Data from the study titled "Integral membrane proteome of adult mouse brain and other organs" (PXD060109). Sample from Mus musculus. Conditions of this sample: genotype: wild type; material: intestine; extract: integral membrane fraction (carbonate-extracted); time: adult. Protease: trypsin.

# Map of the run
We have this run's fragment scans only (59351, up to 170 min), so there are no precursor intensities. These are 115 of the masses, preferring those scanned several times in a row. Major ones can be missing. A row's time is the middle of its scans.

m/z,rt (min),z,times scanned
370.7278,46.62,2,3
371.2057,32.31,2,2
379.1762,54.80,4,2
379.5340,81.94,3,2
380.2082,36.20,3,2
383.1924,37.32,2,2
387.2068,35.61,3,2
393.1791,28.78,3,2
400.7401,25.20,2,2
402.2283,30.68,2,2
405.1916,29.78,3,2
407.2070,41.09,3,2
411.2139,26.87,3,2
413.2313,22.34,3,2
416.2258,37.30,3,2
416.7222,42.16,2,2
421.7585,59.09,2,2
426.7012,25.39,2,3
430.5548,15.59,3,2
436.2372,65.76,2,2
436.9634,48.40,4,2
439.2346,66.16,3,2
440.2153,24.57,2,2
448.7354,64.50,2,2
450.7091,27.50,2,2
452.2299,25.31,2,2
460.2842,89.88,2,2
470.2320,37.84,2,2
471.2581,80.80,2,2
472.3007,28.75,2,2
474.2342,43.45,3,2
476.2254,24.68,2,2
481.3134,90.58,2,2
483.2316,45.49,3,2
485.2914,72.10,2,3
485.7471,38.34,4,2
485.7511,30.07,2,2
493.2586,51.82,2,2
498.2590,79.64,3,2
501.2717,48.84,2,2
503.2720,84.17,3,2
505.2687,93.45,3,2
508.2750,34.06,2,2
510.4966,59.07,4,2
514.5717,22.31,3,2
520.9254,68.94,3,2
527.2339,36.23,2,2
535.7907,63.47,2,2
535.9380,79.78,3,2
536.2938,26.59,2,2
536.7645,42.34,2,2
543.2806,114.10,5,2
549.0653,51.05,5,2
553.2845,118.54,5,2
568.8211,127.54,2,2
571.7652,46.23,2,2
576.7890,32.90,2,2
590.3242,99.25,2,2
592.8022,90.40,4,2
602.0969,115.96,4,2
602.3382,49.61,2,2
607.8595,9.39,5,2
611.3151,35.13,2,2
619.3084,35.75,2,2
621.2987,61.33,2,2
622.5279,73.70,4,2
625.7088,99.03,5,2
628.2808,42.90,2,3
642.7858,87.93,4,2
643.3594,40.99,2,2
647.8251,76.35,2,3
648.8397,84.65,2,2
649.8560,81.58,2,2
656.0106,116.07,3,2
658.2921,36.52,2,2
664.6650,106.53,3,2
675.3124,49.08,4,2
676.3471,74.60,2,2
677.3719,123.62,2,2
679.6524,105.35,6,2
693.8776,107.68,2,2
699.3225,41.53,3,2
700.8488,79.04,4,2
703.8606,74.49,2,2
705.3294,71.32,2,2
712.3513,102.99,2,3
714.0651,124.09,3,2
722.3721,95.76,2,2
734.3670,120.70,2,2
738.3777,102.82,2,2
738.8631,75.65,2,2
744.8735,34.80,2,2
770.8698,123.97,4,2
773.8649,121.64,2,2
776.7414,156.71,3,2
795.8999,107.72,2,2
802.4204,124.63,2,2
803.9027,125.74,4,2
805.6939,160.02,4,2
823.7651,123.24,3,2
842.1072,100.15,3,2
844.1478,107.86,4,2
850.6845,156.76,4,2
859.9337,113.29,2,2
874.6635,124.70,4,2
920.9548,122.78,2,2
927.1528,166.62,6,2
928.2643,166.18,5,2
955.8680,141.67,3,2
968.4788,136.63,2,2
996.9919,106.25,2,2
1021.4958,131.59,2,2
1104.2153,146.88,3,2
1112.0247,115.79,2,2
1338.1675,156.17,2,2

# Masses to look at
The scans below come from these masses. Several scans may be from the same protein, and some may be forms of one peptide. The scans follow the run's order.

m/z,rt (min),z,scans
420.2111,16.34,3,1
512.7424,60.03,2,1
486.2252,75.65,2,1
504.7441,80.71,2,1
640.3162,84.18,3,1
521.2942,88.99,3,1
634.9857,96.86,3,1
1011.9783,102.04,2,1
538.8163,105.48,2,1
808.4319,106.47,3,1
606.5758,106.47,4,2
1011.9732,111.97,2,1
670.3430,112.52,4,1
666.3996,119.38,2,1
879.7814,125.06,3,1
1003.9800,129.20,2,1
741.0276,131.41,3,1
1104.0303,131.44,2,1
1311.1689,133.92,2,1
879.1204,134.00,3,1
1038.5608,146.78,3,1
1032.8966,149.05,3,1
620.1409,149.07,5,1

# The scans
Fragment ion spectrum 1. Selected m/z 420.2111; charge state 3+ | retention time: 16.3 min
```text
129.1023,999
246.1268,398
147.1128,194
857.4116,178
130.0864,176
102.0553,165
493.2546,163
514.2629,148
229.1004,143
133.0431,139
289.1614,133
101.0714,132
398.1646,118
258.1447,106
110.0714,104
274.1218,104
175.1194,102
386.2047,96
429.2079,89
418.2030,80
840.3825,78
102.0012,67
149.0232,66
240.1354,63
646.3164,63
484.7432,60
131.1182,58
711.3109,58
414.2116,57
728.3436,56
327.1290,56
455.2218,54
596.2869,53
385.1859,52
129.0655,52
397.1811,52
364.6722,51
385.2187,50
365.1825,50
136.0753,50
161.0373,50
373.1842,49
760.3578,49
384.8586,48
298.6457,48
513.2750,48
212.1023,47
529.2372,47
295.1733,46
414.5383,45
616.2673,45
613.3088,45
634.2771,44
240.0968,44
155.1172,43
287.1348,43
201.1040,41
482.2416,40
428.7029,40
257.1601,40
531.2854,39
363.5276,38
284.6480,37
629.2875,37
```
Proposed sequence: C[+57.0215]IKPNDQQQK
Assignment confidence: secure, 99%
Matched peaks:
imm(Q)	101.07
y1-H2O+	129.10
y1-NH3+	130.09
a1+	133.04
y1+	147.11
internal-PN	212.10
a2+	246.13
y2-H2O+	257.16
y2-NH3+	258.14
b2+	274.12
b5-NH3++	298.65
internal-PND	327.13
b6++	364.67
b3-NH3+	385.19
y3-H2O+	385.22
y3-NH3+	386.20
precursor-H2O+++	414.21
precursor-NH3+++	414.54
b7++	428.70
y7++	429.21
internal-KPND	455.22
b4-NH3+	482.24
y8-NH3++	484.74
y8++	493.25
y4-H2O+	513.28
y4-NH3+	514.26
y4+	531.29
b5-NH3+	596.29
b5+	613.31
y5-NH3+	629.29
y5+	646.32
b6-NH3+	711.31
b6+	728.34
y6+	760.36
y7-NH3+	840.38
y7+	857.41

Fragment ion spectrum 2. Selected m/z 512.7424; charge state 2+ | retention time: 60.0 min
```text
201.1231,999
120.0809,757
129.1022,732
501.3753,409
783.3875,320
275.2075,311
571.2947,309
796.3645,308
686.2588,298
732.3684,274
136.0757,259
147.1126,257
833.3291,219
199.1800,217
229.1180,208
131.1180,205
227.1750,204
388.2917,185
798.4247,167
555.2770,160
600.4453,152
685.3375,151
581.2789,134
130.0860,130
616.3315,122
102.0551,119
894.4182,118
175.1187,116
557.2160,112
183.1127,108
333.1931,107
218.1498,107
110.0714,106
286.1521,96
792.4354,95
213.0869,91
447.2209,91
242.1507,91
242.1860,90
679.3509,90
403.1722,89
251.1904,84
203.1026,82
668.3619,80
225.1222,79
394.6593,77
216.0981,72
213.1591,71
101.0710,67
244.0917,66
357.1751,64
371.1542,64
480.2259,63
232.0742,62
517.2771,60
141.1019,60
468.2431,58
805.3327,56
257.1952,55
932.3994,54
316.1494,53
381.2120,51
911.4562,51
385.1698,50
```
Proposed sequence: DLSQTM[+15.9949]WK
Assignment confidence: secure, 99%
Matched peaks:
imm(Q)	101.07
y1-H2O+	129.10
y1-NH3+	130.09
y1+	147.11
a2+	201.12
b2+	229.12
b3+	316.15
y2+	333.19
y3+	480.23
y4-CH4SO+	517.28
y4+	581.28
y6-CH4SO+	732.37
y6+	796.36
Likely co-fragmented peptide: LQDISSYAK (2+, m/z 512.77): y2+ 218.15, b2+ 242.15, b3+ 357.18, y3+ 381.21, y4+ 468.24, y5+ 555.28, y6+ 668.36, y7+ 783.39

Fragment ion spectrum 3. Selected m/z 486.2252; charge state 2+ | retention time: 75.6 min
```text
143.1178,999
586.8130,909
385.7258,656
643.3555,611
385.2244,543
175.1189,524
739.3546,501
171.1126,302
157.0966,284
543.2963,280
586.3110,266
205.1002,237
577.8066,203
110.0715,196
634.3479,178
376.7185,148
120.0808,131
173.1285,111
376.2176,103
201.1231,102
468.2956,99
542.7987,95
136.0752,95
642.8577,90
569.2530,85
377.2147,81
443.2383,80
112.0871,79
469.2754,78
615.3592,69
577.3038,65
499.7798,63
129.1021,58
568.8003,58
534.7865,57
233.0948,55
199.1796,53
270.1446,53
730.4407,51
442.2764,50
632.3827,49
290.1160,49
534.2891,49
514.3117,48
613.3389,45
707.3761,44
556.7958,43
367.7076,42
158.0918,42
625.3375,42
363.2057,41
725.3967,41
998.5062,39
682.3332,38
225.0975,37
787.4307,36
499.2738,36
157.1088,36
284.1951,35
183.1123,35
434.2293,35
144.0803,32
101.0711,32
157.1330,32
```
Proposed sequence: TMGLSC[+57.0215]FR
Assignment confidence: secure, 98%
Matched peaks:
imm(R-NH3)	112.09
imm(F)	120.08
y1-H2O+	157.11
y1-NH3+	158.09
y1+	175.12
a2+	205.10
b2+	233.09
b3+	290.12
y4+	569.25
y5+	682.33
y6+	739.35

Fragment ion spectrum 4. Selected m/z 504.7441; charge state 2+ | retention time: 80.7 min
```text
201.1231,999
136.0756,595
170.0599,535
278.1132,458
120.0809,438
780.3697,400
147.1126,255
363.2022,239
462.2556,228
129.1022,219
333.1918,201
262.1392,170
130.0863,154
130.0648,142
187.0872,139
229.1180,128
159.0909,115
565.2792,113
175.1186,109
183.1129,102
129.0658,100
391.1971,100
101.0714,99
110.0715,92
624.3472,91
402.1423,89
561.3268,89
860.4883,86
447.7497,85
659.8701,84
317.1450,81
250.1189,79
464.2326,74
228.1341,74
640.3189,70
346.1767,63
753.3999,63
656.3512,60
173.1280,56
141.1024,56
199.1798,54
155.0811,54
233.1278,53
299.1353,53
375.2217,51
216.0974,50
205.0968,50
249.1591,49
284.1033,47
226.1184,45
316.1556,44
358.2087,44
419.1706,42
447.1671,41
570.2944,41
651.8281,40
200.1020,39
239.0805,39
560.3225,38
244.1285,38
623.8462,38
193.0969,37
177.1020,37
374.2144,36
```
Relative to scan 2, this peptide measures about 16.00 Da lighter. Recurring here: that scan's b2+, y1+ and y2+. Moved by the same mass: that scan's y3+ to 464.23, y4+ to 565.28, y6+ to 780.37.
Proposed sequence: DLSQTMWK
Assignment confidence: secure, 99%
Matched peaks:
imm(Q)	101.07
y1-H2O+	129.10
y1-NH3+	130.09
y1+	147.11
imm(W)	159.09
a2+	201.12
b2+	229.12
internal-SQT-H2O	299.14
internal-SQT	317.15
y2+	333.19
y3+	464.23
y4+	565.28
y6+	780.37

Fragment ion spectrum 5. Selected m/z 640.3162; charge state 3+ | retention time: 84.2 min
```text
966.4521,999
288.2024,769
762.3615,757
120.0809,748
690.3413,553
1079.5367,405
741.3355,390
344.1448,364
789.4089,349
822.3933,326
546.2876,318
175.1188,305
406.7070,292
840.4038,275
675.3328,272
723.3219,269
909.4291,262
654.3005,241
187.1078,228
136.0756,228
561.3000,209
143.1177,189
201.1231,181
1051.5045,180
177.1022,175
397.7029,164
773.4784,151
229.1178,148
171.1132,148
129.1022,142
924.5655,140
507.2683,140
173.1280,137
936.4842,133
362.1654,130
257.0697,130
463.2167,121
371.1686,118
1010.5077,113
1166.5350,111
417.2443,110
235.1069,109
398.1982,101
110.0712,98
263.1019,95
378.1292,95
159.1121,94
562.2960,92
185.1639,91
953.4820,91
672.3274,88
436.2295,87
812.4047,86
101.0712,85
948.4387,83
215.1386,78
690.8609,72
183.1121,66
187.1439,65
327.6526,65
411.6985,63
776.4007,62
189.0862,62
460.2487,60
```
Proposed sequence: AVQHAM[+15.9949]SVIGFSEEEIR
Assignment confidence: secure, 99%
Matched peaks:
imm(Q)	101.07
imm(H)	110.07
imm(F)	120.08
a2+	143.12
internal-SV-CO	159.11
b2+	171.11
y1+	175.12
internal-SV	187.11
internal-FS	235.11
y2+	288.20
b6++	327.65
b7-H2O++	362.17
b7++	371.17
b8-H2O++	411.70
y3+	417.24
b4+	436.23
b5+	507.27
y4+	546.29
b6+	654.30
y5+	675.33
b7-H2O+	723.32
b7+	741.34
y6+	762.36
b8-CH4SO+	776.40
a8+	812.40
b8-H2O+	822.39
b8+	840.40
y7+	909.43
y8-H2O+	948.44
b9+	953.48
y8+	966.45
b10+	1010.51
y9+	1079.54
Likely co-fragmented peptide: LDDFVETGDIR (2+, m/z 640.31): b2+ 229.12, b3+ 344.14, y4+ 460.25, y5+ 561.30, y6+ 690.34, y7+ 789.41, y9+ 1051.50, y10+ 1166.54

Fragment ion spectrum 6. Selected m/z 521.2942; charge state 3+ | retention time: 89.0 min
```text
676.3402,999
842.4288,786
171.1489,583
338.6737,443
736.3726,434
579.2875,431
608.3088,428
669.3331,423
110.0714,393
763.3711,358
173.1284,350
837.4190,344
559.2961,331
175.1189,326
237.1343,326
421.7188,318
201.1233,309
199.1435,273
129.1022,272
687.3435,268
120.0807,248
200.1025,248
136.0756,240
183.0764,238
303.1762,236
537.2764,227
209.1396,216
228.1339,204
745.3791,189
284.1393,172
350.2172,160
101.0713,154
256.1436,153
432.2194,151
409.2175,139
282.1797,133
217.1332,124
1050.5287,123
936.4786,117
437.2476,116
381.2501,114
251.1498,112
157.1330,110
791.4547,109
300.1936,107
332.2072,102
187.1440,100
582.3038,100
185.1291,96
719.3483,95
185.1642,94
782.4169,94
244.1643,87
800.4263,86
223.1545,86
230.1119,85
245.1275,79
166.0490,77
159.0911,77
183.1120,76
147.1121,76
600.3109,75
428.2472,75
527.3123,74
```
Proposed sequence: VVTVLNVTQAQYAR
Assignment confidence: secure, 99%
Matched peaks:
imm(Q)	101.07
imm(Y)	136.08
a2+	171.15
y1+	175.12
b2+	199.14
b3-H2O+	282.18
b3+	300.19
b4-H2O+	381.25
y3+	409.22
internal-TVLN	428.25
y4+	537.28
y10++	582.30
y5+	608.31
y6-NH3+	719.35
y6+	736.37
y7+	837.42
y8+	936.48
y9+	1050.53
Likely co-fragmented peptide: HVISYSLSPFEQR (3+, m/z 521.60): b2+ 237.13, y2+ 303.18, b3+ 350.22, y3+ 432.22, b4+ 437.25, y4+ 579.29, b5+ 600.31, y5+ 676.34, b6+ 687.34, y6+ 763.37, b7+ 800.43

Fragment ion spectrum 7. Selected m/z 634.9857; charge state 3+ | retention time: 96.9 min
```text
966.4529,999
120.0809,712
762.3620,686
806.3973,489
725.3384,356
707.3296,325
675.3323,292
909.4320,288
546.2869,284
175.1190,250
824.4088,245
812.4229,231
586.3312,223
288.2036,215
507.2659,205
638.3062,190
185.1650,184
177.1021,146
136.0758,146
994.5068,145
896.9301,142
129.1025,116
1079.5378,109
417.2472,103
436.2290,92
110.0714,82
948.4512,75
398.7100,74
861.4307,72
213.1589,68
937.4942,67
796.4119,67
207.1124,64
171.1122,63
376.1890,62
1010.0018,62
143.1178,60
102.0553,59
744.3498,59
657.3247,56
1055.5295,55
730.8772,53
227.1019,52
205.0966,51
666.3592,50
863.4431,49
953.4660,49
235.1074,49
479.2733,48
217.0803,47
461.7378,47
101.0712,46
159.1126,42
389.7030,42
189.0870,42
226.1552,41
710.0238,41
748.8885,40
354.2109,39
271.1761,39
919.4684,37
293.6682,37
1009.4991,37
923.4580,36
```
Relative to scan 5, this peptide measures about 15.99 Da lighter. Recurring here: scan 5's y2+, y3+, y4+, y5+, y6+, y7+, y8+ and y9+. Shifted by that mass: scan 5's b6+ to 638.31, b7+ to 725.34, b8+ to 824.41, b9+ to 937.49, b10+ to 994.51.
Proposed sequence: AVQHAMSVIGFSEEEIR
Assignment confidence: secure, 99%
Matched peaks:
imm(Q)	101.07
imm(E)	102.06
imm(H)	110.07
imm(F)	120.08
a2+	143.12
b2+	171.11
y1+	175.12
internal-GF-CO	177.10
internal-VI-CO	185.17
internal-SE-CO	189.09
internal-GF	205.10
internal-FS-CO	207.11
internal-VI	213.16
internal-SE	217.08
internal-FS	235.11
a3+	271.18
y2+	288.20
y3+	417.25
b4+	436.23
a5+	479.27
b5+	507.27
y4+	546.29
b6+	638.31
y5-H2O+	657.32
y5+	675.33
b7-H2O+	707.33
b7+	725.34
y6-H2O+	744.35
y6+	762.36
a8+	796.41
b8-H2O+	806.40
b8+	824.41
y7+	909.43
b9+	937.49
y8-H2O+	948.45
y8+	966.45
b10+	994.51
y9+	1079.54

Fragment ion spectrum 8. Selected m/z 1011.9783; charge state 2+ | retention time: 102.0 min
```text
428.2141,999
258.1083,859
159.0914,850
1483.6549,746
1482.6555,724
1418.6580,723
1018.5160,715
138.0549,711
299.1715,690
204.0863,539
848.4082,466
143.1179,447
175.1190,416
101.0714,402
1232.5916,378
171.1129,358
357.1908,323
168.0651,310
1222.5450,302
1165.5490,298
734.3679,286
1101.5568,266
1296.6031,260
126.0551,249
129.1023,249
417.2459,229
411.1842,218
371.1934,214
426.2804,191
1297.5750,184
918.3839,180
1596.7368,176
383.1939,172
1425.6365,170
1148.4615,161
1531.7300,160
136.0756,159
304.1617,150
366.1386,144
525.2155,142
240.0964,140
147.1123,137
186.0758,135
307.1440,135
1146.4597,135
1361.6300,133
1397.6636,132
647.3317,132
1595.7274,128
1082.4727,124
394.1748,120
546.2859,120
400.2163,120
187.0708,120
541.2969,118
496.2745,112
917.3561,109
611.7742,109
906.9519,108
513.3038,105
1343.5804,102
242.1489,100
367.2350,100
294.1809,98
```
Proposed sequence: GIQEIGEMM[+15.9949]GLNSTELER
Assignment confidence: secure, 98%
Matched peaks:
imm(Q)	101.07
a2+	143.12
b2+	171.11
y1+	175.12
b3+	299.17
y2+	304.16
internal-IQE	371.19
y3-NH3+	400.22
b4-NH3+	411.18
y3+	417.25
b4+	428.21
a5+	513.30
b5+	541.30
y4+	546.29
y5+	647.33
y6+	734.37
y7+	848.41
y9+	1018.52
y10-CH4SO+	1101.56
y10+	1165.55
y11-CH4SO+	1232.59
y11+	1296.60
y12-CH4SO+	1361.63
y13-CH4SO+	1418.66
y12+	1425.64
y13+	1482.66
y13+ isotope	1483.65
y14+	1595.73
y14+ isotope	1596.74

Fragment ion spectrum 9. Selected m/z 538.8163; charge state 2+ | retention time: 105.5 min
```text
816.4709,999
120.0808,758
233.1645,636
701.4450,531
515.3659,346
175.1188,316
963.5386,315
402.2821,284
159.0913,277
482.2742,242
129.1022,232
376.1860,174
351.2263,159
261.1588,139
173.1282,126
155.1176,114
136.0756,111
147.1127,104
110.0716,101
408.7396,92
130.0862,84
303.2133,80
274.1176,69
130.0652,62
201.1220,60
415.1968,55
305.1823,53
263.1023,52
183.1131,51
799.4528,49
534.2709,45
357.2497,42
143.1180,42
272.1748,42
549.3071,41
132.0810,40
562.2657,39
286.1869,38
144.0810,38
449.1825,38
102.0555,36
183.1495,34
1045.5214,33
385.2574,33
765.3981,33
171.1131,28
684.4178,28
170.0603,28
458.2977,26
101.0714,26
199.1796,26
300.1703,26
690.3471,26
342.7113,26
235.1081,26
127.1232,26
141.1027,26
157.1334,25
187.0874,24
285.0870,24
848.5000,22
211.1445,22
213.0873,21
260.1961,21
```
Proposed sequence: LFDWIVKR
Assignment confidence: secure, 99%
Matched peaks:
imm(F)	120.08
imm(W)	159.09
y1+	175.12
a2+	233.16
internal-FD-CO	235.11
b2+	261.16
internal-FD	263.10
internal-WI-CO	272.17
y2-NH3+	286.19
internal-WI	300.17
y2+	303.21
y5-NH3++	342.71
y5++	351.23
b3+	376.19
y3-NH3+	385.26
y3+	402.28
y6++	408.74
internal-DWI	415.20
internal-FDW	449.18
y7++	482.27
y4+	515.37
a4+	534.27
b4+	562.27
y5-NH3+	684.42
y5+	701.45
y6-NH3+	799.45
y6+	816.47
y7+	963.54

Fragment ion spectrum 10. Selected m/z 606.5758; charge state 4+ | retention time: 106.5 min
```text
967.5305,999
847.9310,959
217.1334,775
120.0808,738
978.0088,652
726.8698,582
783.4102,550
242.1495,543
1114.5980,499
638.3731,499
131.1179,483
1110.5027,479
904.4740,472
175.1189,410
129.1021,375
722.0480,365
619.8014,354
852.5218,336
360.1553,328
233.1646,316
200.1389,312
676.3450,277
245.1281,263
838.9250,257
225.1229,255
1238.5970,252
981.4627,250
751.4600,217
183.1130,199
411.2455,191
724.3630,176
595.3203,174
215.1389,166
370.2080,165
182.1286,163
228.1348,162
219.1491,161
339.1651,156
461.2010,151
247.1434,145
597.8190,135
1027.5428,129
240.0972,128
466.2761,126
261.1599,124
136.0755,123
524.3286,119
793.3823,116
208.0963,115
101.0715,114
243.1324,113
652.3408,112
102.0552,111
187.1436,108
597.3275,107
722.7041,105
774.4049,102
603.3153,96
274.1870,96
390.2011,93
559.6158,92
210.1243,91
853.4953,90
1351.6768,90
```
Proposed sequence: LQQVFIELTLKEEQEEYKR
Assignment confidence: secure, 99%
Matched peaks:
imm(Q)	101.07
imm(E)	102.06
imm(F)	120.08
imm(Y)	136.08
y1+	175.12
internal-LT-CO	187.14
internal-QV-CO	200.14
internal-LT	215.14
internal-VF-CO	219.15
b2-NH3+	225.12
internal-QV	228.13
internal-FI-CO	233.16
b2+	242.15
internal-IE	243.13
internal-VF	247.14
internal-FI	261.16
b3+	370.21
internal-FIE	390.20
y3+	466.28
y4+	595.32
y14+++	603.32
y9++	619.80
y15+++	652.34
y10++	676.35
y5+	724.36
y11++	726.87
y12-H2O++	774.40
y12++	783.41
y13-H2O++	838.93
y13++	847.93
y14++	904.47
y15++	978.01
y7+	981.46
y16++	1027.54
y8+	1110.50
y9+	1238.60
y10+	1351.68

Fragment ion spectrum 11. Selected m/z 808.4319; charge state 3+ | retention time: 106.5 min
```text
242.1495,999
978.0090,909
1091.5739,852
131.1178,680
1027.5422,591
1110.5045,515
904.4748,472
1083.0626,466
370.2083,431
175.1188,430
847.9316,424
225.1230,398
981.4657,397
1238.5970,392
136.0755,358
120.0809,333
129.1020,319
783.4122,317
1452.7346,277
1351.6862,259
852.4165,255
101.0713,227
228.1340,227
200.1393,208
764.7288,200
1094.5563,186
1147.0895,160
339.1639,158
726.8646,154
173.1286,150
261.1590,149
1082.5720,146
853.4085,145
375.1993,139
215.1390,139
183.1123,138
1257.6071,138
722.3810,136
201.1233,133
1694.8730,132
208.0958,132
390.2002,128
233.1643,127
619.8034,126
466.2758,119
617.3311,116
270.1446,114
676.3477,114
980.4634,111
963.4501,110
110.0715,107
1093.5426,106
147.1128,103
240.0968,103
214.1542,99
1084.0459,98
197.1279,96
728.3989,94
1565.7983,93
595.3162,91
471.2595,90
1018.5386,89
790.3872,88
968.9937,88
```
Same neutral mass as scan 10, at another charge and at about the same time. The peaks in common include that scan's y10+, y10++, y11++, y12++, y13++, y14++, y15++ and y16++.
Proposed sequence: LQQVFIELTLKEEQEEYKR
Assignment confidence: secure, 99%
Matched peaks:
imm(Q)	101.07
imm(F)	120.08
imm(Y)	136.08
y1+	175.12
internal-LT-H2O	197.13
internal-QV-CO	200.14
a2+	214.15
internal-LT	215.14
b2-NH3+	225.12
internal-QV	228.13
internal-FI-CO	233.16
b2+	242.15
internal-FI	261.16
b3+	370.21
internal-QVF	375.20
internal-FIE	390.20
y3+	466.28
y4+	595.32
y9++	619.80
y10++	676.35
y11++	726.86
y12++	783.41
y13++	847.93
y6+	852.42
y14++	904.47
y7-H2O+	963.45
y15-H2O++	968.99
y15++	978.01
y7+	981.47
y16-H2O++	1018.54
y16++	1027.54
y17-H2O++	1082.57
y17-NH3++	1083.06
y17++	1091.57
y8+	1110.50
y18-NH3++	1147.09
y9+	1238.60
y10+	1351.69
y11+	1452.73
y12+	1565.80
y13+	1694.87

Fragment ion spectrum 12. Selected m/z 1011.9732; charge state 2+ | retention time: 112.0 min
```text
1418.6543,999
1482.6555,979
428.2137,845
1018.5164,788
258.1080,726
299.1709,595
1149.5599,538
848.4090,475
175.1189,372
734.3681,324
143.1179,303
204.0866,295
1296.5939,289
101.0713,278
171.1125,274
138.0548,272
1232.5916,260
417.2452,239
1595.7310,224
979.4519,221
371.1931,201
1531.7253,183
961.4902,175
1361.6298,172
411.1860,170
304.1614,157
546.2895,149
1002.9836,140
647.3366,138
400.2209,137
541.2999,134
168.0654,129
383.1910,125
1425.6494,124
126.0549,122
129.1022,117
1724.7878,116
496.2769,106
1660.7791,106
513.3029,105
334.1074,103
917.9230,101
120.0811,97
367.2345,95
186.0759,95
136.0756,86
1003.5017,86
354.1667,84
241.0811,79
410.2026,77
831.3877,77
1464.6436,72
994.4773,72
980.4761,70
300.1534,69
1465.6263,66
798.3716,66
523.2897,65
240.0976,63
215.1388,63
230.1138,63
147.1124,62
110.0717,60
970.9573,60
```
Same precursor as scan 8, but 10 min later. A modification may sit on another residue here, which would move the fragments between the two sites. Recurring here: that scan's y4+, y5+, y6+, y7+, y9+, y11+, y13+ and y14+.
Proposed sequence: GIQEIGEM[+15.9949]MGLNSTELER
Assignment confidence: secure, 98%
Matched peaks:
imm(Q)	101.07
a2+	143.12
b2+	171.11
y1+	175.12
internal-QE-CO	230.11
internal-QE-H2O	240.10
internal-QE	258.11
b3+	299.17
internal-EIG	300.15
y2+	304.16
internal-GEM[+15.9949]	334.11
internal-IQE	371.19
y3-NH3+	400.22
b4-H2O+	410.20
b4-NH3+	411.19
y3+	417.25
b4+	428.21
a5+	513.30
b5-H2O+	523.29
b5+	541.30
y4+	546.29
y5+	647.34
y6+	734.37
y14++	798.37
y7-NH3+	831.39
y7+	848.41
y16-H2O++	917.92
y8+	961.49
y9+	1018.52
y10+	1149.56
y11-CH4SO+	1232.59
y11+	1296.59
y12-CH4SO+	1361.63
y13-CH4SO+	1418.65
y13-H2O+	1464.64
y13-NH3+	1465.63
y13+	1482.66
y14+	1595.73
y15-CH4SO+	1660.78
y15+	1724.79

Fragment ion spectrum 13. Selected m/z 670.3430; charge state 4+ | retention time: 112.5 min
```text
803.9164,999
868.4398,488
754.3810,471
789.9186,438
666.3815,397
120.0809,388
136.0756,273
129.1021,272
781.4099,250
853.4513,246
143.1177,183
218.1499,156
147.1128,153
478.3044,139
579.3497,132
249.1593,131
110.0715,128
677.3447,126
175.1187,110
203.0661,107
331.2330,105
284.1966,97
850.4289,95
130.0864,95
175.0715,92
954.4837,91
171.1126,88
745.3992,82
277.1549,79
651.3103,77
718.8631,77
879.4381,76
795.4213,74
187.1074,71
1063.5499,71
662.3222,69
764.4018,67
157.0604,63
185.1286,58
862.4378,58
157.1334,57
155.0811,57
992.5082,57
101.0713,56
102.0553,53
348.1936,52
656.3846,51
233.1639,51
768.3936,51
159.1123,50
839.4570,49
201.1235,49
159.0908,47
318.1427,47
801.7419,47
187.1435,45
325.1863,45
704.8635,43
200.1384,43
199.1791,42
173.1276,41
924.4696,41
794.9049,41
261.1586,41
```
Proposed sequence: unknown

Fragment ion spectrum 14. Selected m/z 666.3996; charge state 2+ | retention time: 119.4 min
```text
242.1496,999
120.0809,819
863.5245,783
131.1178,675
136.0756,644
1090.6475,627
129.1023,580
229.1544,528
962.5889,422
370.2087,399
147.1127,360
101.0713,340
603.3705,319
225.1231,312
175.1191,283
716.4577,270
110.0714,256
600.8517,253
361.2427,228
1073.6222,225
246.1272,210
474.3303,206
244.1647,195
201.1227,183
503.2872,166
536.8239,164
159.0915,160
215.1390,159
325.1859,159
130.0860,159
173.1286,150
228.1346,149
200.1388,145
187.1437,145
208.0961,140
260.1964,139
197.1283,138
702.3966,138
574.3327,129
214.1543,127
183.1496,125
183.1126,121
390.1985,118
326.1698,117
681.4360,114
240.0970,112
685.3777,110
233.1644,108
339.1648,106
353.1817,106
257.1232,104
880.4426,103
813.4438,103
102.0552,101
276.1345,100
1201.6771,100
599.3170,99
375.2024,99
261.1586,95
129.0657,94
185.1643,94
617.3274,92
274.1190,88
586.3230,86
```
Relative to scan 11, this peptide measures about 1091.49 Da lighter. Shared peaks include scan 11's b2+ and b3+. Moved by the same mass: that scan's y9+ to 147.11 (y1+ here), y10+ to 260.20 (y2+ here), y11+ to 361.24 (y3+ here), y13+ to 603.37 (y5+ here).
Proposed sequence: LQQVFIELTLK
Assignment confidence: secure, 99%
Matched peaks:
imm(Q)	101.07
imm(E)	102.06
imm(F)	120.08
y1-H2O+	129.10
y1-NH3+	130.09
y1+	147.11
internal-LT-CO	187.14
internal-LT-H2O	197.13
internal-QV-CO	200.14
a2+	214.15
internal-LT	215.14
b2-NH3+	225.12
internal-QV	228.13
internal-FI-CO	233.16
b2+	242.15
internal-QQ	257.12
y2+	260.20
internal-FI	261.16
b3-NH3+	353.18
y3+	361.24
b3+	370.21
internal-QVF	375.20
y4+	474.33
internal-FIEL	503.29
y9-H2O++	536.82
b5-NH3+	599.32
y10-H2O++	600.85
y5+	603.37
y6+	716.46
y7+	863.52
y8+	962.59
y9-NH3+	1073.62
y9+	1090.65
y10-NH3+	1201.68

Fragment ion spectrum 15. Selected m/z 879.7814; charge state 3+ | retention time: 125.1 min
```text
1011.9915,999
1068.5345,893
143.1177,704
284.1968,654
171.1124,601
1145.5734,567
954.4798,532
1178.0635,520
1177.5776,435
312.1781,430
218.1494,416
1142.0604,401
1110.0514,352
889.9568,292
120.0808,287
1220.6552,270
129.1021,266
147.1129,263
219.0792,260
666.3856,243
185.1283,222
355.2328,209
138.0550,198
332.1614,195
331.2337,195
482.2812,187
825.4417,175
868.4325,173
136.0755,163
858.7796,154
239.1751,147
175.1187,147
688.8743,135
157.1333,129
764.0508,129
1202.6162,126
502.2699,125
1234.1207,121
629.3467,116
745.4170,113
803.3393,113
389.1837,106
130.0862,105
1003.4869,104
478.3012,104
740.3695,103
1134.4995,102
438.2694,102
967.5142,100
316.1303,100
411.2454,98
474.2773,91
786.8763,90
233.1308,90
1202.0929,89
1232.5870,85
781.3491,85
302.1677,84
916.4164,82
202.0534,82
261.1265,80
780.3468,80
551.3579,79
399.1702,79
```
Proposed sequence: GILAM[+15.9949]LDEEC[+57.0215]LRPGVVSDSTFLAK
Assignment confidence: secure, 99%
Matched peaks:
imm(F)	120.08
y1-H2O+	129.10
y1-NH3+	130.09
a2+	143.12
y1+	147.11
internal-LA-CO	157.13
b2+	171.11
internal-LA	185.13
y2+	218.15
internal-AM[+15.9949]	219.08
internal-M[+15.9949]L-CO	233.13
internal-M[+15.9949]L	261.13
b3+	284.20
y3+	331.23
internal-LAM[+15.9949]	332.16
b4+	355.23
b5-CH4SO+	438.27
a5+	474.28
y4+	478.30
b5+	502.27
b6-CH4SO+	551.36
y6+	666.39
y13++	688.87
y14++	745.42
y15++	825.44
y8+	868.43
y16++	889.96
y17++	954.48
y9+	967.51
y18-NH3++	1003.49
y18++	1011.99
y19++	1068.53
y20-CH4SO++	1110.05
y20++	1142.06
y21-CH4SO++	1145.57
y21++	1177.58
b22-NH3++	1202.09
y12+	1220.66
y22++	1234.12

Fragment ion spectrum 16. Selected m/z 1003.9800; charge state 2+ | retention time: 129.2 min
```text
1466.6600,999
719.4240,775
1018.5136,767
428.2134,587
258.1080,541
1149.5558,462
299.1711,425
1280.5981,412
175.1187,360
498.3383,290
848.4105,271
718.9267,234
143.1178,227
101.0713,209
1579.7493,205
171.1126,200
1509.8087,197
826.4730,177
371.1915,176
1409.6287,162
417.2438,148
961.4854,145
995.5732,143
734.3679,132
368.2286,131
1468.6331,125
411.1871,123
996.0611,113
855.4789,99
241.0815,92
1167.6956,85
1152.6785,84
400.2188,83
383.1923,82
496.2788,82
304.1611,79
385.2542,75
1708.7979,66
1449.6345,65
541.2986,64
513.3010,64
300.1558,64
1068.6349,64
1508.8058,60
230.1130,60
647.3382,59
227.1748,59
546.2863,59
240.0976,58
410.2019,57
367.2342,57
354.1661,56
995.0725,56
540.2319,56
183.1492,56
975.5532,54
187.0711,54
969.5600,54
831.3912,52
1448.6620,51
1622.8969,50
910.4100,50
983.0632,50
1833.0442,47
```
Against scan 12, the neutral mass is about 15.99 Da lighter. Recurring here: that scan's y3+, y4+, y5+, y6+, y7+, y8+, y9+ and y10+. Shifted by that mass: scan 12's y11+ to 1280.60, y13+ to 1466.66, y14+ to 1579.75, y15+ to 1708.80.
Proposed sequence: GIQEIGEMMGLNSTELER
Assignment confidence: secure, 99%
Matched peaks:
imm(Q)	101.07
a2+	143.12
b2+	171.11
y1+	175.12
internal-GE	187.07
internal-QE-CO	230.11
internal-QE-H2O	240.10
internal-QE	258.11
b3+	299.17
internal-EIG	300.16
y2+	304.16
internal-IQE	371.19
y3-NH3+	400.22
b4-H2O+	410.20
b4-NH3+	411.19
y3+	417.24
b4+	428.21
a5+	513.30
b5+	541.30
y4+	546.29
y5+	647.34
y6+	734.37
y7-NH3+	831.39
y7+	848.41
y16-NH3++	910.41
y8+	961.49
y9+	1018.51
y10+	1149.56
y11+	1280.60
y12+	1409.63
y13-H2O+	1448.66
y13-NH3+	1449.63
y13+	1466.66
y14+	1579.75
y15+	1708.80
Likely co-fragmented peptide: LLEVDNRVVLPMELPIR (2+, m/z 1003.58): b2+ 227.17, y3+ 385.25, y4+ 498.34, y7+ 855.48, b13+ 1508.81

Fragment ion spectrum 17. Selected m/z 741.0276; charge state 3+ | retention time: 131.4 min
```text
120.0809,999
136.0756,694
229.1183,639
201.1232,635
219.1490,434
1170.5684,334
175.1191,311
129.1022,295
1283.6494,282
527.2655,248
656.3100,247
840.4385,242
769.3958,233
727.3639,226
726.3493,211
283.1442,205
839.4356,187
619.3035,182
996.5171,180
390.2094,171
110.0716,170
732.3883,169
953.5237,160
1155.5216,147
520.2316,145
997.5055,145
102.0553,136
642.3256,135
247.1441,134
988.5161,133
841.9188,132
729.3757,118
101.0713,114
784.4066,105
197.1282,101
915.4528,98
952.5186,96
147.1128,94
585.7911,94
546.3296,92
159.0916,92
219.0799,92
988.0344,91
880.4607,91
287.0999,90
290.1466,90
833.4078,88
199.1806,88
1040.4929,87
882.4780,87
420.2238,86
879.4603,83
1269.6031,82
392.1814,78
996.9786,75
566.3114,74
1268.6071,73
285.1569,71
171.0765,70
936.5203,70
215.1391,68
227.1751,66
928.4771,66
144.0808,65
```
Proposed sequence: VEYFDNGIIC[+71.0371]NLIEHSQR
Assignment confidence: probable, 90%
Matched peaks:
imm(Q)	101.07
imm(E)	102.06
imm(H)	110.07
imm(F)	120.08
imm(Y)	136.08
y1+	175.12
internal-II-CO	199.18
a2+	201.12
internal-II	227.18
b2+	229.12
internal-NGI	285.16
internal-DNG	287.10
y3+	390.21
b3+	392.18
y4+	527.27
y9++	585.79
y10++	642.33
y5+	656.31
y6+	769.40
y13++	784.41
y14-NH3++	833.41
y14++	841.92
y7+	882.48
y15++	915.45
y8+	996.52
y16++	996.98
y9+	1170.57
y10+	1283.65

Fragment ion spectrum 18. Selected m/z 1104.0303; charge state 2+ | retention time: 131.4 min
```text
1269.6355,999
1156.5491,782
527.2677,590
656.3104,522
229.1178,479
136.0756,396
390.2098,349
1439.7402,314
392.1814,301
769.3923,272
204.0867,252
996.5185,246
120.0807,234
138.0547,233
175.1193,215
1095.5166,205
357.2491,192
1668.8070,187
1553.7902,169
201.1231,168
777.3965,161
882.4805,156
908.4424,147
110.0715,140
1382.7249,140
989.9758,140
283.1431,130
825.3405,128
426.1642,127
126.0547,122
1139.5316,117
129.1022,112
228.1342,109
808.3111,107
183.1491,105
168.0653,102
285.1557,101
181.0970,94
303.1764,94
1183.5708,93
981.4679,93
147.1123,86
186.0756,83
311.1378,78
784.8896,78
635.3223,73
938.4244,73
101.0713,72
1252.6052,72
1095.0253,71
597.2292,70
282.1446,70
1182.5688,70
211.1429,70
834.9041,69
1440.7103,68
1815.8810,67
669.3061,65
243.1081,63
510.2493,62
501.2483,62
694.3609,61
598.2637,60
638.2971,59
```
Compared with scan 17, this peptide measures about 14.01 Da lighter. Recurring here: scan 17's b3+, y1+, y3+, y4+, y5+, y6+, y7+ and y8+. Shifted by that mass, divided by the ion's charge: scan 17's y9+ to 1156.55, y10+ to 1269.64, y10++ to 635.32, y13++ to 777.40, y14++ to 834.90.
Proposed sequence: VEYFDNGIIC[+57.0215]NLIEHSQR
Assignment confidence: secure, 99%
Matched peaks:
imm(Q)	101.07
imm(H)	110.07
imm(F)	120.08
imm(Y)	136.08
y1+	175.12
a2+	201.12
internal-NL	228.13
b2+	229.12
internal-YF-CO	283.14
internal-NGI	285.16
y2+	303.18
internal-YF	311.14
y3+	390.21
b3+	392.18
internal-YFD	426.16
internal-IIC[+57.0215]N	501.25
y4+	527.27
y10++	635.32
y5-H2O+	638.30
y5+	656.31
y6+	769.39
y13++	777.40
b7-NH3+	808.31
b7+	825.34
y14++	834.90
y7+	882.48
y15++	908.44
b8+	938.42
y16-NH3++	981.47
y16++	989.98
y8+	996.52
precursor-H2O++	1095.03
precursor-NH3++	1095.52
y9-NH3+	1139.53
y9+	1156.55
y10-NH3+	1252.61
y10+	1269.64
y11+	1382.72
y12+	1439.74
y13+	1553.79
y14+	1668.81
y15+	1815.88

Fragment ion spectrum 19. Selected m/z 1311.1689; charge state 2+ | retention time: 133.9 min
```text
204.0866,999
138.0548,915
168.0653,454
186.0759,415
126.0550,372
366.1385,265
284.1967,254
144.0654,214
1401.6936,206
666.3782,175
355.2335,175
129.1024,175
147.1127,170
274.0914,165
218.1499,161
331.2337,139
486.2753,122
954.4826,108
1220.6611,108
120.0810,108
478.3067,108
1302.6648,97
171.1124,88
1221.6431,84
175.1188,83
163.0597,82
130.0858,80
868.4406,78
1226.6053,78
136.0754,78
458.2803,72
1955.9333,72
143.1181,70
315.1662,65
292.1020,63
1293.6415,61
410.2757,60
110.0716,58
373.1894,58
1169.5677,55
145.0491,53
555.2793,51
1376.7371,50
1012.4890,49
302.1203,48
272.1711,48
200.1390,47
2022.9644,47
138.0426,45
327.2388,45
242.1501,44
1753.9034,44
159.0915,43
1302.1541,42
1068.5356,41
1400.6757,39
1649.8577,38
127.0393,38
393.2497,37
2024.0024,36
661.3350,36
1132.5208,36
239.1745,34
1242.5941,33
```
Compared with scan 15, the neutral mass is about 16.00 Da lighter. Recurring here: that scan's y2+, y3+, y4+, y6+, y8+, y12+, y17++ and y19++. Shifted by that mass, divided by the ion's charge: that scan's b5+ to 486.28, y21++ to 1169.57.
Proposed sequence: GILAMLDEEC[+57.0215]LRPGVVSDSTFLAK
Assignment confidence: secure, 99%
Matched peaks:
imm(F)	120.08
y1-H2O+	129.10
y1-NH3+	130.09
a2+	143.12
y1+	147.11
b2+	171.11
y2-H2O+	200.14
y2+	218.15
b3+	284.20
a4+	327.24
y3+	331.23
b4+	355.23
a5+	458.28
y4+	478.31
b5+	486.28
internal-PGVVSD	555.28
y6+	666.38
y8+	868.44
y17++	954.48
y19++	1068.54
b10+	1132.52
y21++	1169.57
y12+	1220.66
precursor-H2O++	1302.15
precursor-NH3++	1302.66
y13+	1376.74
b12+	1401.69
y15+	1649.86
b16+	1753.90
b18+	1955.93
y18+	2022.96

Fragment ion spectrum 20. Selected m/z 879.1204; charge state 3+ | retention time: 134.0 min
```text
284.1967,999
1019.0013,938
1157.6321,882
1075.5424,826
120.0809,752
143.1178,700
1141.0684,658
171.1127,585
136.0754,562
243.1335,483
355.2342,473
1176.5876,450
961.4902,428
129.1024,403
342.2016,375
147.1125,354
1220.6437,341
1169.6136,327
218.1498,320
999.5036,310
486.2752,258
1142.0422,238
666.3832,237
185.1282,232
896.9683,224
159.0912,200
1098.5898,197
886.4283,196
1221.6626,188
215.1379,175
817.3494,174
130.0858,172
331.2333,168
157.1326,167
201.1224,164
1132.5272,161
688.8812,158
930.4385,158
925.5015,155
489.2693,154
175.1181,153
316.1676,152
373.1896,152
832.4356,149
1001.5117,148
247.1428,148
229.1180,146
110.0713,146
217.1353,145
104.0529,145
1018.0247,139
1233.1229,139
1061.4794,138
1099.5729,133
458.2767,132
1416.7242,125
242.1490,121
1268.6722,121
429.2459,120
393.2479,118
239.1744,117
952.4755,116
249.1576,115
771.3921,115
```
Compared with scan 19, this peptide measures about 14.02 Da heavier. Shared peaks include that scan's b3+, b4+, b5+, y1+, y2+, y3+, y6+ and y12+. Shifted by that mass, divided by the ion's charge: that scan's y17++ to 961.49, y19++ to 1075.54, y21++ to 1176.59.
Proposed sequence: GILAMLDEEC[+71.0371]LRPGVVSDSTFLAK
Assignment confidence: favoured, 70%
Matched peaks:
imm(M)	104.05
imm(F)	120.08
y1-H2O+	129.10
y1-NH3+	130.09
a2+	143.12
y1+	147.11
internal-LA-CO	157.13
b2+	171.11
internal-LA	185.13
y2-NH3+	201.12
y2+	218.15
internal-LD	229.12
b3+	284.20
internal-LAM	316.17
y3+	331.23
b4+	355.23
a5+	458.28
b5+	486.28
y6+	666.38
y13++	688.88
y15++	832.44
y16++	896.97
y17-H2O++	952.48
y17++	961.49
y18++	1019.00
y19++	1075.54
y20++	1141.07
y21++	1176.59
y12+	1220.64
y22++	1233.12

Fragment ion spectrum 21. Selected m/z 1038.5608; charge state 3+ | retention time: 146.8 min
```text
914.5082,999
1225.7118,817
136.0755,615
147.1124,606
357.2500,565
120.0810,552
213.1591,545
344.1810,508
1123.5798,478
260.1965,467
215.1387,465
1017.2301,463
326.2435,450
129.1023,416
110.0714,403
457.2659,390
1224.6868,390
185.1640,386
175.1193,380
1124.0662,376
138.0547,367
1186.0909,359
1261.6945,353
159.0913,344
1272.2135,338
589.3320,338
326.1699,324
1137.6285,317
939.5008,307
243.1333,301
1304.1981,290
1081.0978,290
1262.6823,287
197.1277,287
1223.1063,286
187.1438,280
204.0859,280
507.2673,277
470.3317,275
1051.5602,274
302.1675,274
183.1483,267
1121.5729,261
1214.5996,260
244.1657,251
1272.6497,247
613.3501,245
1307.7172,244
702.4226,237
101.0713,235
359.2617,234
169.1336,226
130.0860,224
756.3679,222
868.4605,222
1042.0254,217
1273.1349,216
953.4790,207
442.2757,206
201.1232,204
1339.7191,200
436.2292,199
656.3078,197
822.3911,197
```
Against scan 5, the neutral mass is about 1194.73 Da heavier. Shared peaks include that scan's b4+, b5+ and b9+.
Proposed sequence: AVQHAM[+15.9949]SVIGFSEEEIRQ[+0.9840]VLEVTALVLK
Assignment confidence: favoured, 80%
Matched peaks:
imm(Q)	101.07
imm(H)	110.07
imm(F)	120.08
y1-H2O+	129.10
y1-NH3+	130.09
y1+	147.11
y2+	260.20
internal-LVL	326.24
y3+	359.26
b4+	436.23
b5+	507.27
b8-H2O+	822.39
b9+	953.48
y19++	1081.10
b20++	1121.57
y20++	1137.63
b21++	1186.09
y23++	1304.20
y24-CH4SO++	1307.72
y24++	1339.72

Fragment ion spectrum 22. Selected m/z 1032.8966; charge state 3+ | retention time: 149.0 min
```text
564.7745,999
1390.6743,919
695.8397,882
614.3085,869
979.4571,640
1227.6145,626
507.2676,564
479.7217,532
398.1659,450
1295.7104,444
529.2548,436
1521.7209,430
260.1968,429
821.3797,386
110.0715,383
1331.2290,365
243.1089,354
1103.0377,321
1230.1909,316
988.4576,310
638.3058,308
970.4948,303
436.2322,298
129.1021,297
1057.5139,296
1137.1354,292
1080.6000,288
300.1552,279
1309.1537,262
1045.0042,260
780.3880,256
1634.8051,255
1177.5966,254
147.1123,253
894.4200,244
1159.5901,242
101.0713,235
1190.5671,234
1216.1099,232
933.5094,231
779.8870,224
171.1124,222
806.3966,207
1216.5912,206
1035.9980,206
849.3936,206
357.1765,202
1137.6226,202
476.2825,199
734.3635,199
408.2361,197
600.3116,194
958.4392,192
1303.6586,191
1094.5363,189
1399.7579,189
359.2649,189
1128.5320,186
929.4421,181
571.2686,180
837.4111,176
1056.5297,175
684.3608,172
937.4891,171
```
Relative to scan 7, this peptide measures about 1193.73 Da heavier. Shared peaks include scan 7's b2+, b4+, b5+, b6+ and b9+.
Proposed sequence: AVQHAMSVIGFSEEEIRQVLEVTALVLK
Assignment confidence: probable, 90%
Matched peaks:
imm(Q)	101.07
imm(H)	110.07
y1-H2O+	129.10
y1+	147.11
b2+	171.11
y2+	260.20
y3+	359.26
a4+	408.24
b4+	436.23
b5+	507.27
b6+	638.31
b8-H2O+	806.40
y25+++	933.51
b9+	937.49
b19++	1056.53
y19++	1080.60
y20++	1137.14
b21++	1177.60
y22++	1230.19
y23++	1295.71
y24++	1331.23
y25++	1399.76

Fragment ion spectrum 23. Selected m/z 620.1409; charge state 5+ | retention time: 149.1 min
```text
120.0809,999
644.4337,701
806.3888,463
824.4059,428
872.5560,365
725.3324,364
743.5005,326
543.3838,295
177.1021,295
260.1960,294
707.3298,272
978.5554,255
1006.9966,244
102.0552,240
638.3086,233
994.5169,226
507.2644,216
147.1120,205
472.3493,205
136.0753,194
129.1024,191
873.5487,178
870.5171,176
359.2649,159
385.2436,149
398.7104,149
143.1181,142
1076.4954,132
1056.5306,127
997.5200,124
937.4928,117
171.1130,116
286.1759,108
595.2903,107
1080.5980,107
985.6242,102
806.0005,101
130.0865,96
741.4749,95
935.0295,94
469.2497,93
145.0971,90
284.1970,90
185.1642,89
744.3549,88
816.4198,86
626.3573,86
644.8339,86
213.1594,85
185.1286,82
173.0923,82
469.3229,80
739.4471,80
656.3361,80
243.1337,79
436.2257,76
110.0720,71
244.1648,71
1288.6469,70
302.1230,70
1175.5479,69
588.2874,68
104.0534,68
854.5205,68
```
The same neutral mass as scan 22, in a different charge state and at about the same time. Recurring here: that scan's b5+, b6+, b9+, b19++, y1+, y2+, y3+ and y19++.
Proposed sequence: AVQHAMSVIGFSEEEIRQVLEVTALVLK
Assignment confidence: secure, 99%
Matched peaks:
imm(E)	102.06
imm(M)	104.05
imm(H)	110.07
imm(F)	120.08
y1-H2O+	129.10
y1-NH3+	130.09
a2+	143.12
internal-TA-CO	145.10
y1+	147.11
b2+	171.11
internal-TA	173.09
internal-AL	185.13
internal-VI-CO	185.16
internal-VI	213.16
internal-EI	243.13
y2+	260.20
internal-ALV	284.20
internal-TAL	286.18
y3+	359.26
internal-VTAL	385.24
b4+	436.23
b9++	469.25
y4+	472.35
b5+	507.26
y5+	543.38
b6+	638.31
y6+	644.43
b7-H2O+	707.33
b7+	725.33
y13++	741.47
y7+	743.50
y14++	806.00
b8-H2O+	806.39
b8+	824.41
y15++	870.52
y8+	872.56
y16++	935.03
b9+	937.49
y17++	978.56
y9+	985.62
b10+	994.52
b18++	1007.00
b19++	1056.53
y19++	1080.60

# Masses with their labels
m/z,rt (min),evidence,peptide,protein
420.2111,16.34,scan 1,C[+57.0215]IKPNDQQQK,Myo1a
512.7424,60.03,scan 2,DLSQTM[+15.9949]WK,Myo1a
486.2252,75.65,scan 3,TMGLSC[+57.0215]FR,Myo1a
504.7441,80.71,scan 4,DLSQTMWK,Myo1a
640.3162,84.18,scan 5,AVQHAM[+15.9949]SVIGFSEEEIR,Myo1a
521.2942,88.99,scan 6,VVTVLNVTQAQYAR,Myo1a
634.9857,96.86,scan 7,AVQHAMSVIGFSEEEIR,Myo1a
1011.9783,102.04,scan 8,GIQEIGEMM[+15.9949]GLNSTELER,Myo1a
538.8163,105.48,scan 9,LFDWIVKR,Myo1a
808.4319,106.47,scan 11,LQQVFIELTLKEEQEEYKR,Myo1a
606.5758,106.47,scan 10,LQQVFIELTLKEEQEEYKR,Myo1a
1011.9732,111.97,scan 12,GIQEIGEM[+15.9949]MGLNSTELER,Myo1a
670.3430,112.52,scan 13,unknown,-
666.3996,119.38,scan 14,LQQVFIELTLK,Myo1a
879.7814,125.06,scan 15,GILAM[+15.9949]LDEEC[+57.0215]LRPGVVSDSTFLAK,Myo1a
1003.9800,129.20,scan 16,GIQEIGEMMGLNSTELER,Myo1a
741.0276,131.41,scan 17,VEYFDNGIIC[+71.0371]NLIEHSQR,Myo1a
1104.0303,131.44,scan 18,VEYFDNGIIC[+57.0215]NLIEHSQR,Myo1a
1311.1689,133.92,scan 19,GILAMLDEEC[+57.0215]LRPGVVSDSTFLAK,Myo1a
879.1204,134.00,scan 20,GILAMLDEEC[+71.0371]LRPGVVSDSTFLAK (uncertain),"Myo1a, if the peptide is right"
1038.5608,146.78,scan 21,AVQHAM[+15.9949]SVIGFSEEEIRQ[+0.9840]VLEVTALVLK (uncertain),"Myo1a, if the peptide is right"
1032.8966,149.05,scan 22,AVQHAMSVIGFSEEEIRQVLEVTALVLK,Myo1a
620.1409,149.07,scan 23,AVQHAMSVIGFSEEEIRQVLEVTALVLK,Myo1a

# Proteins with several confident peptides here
- Scans 1, 2, 3, 4, 5, 6, 7, 8, 9, 10, 11, 12, 14, 15, 16, 17, 18, 19, 22 and 23: 12 peptides of Unconventional myosin-Ia (Myo1a, O88329). These scans cover residues 246-273, 298-315, 329-342, 353-360, 404-422, 430-471, 497-504, 530-537 and 588-597 of its 1043 residues. Scans 20 and 21 may belong here too.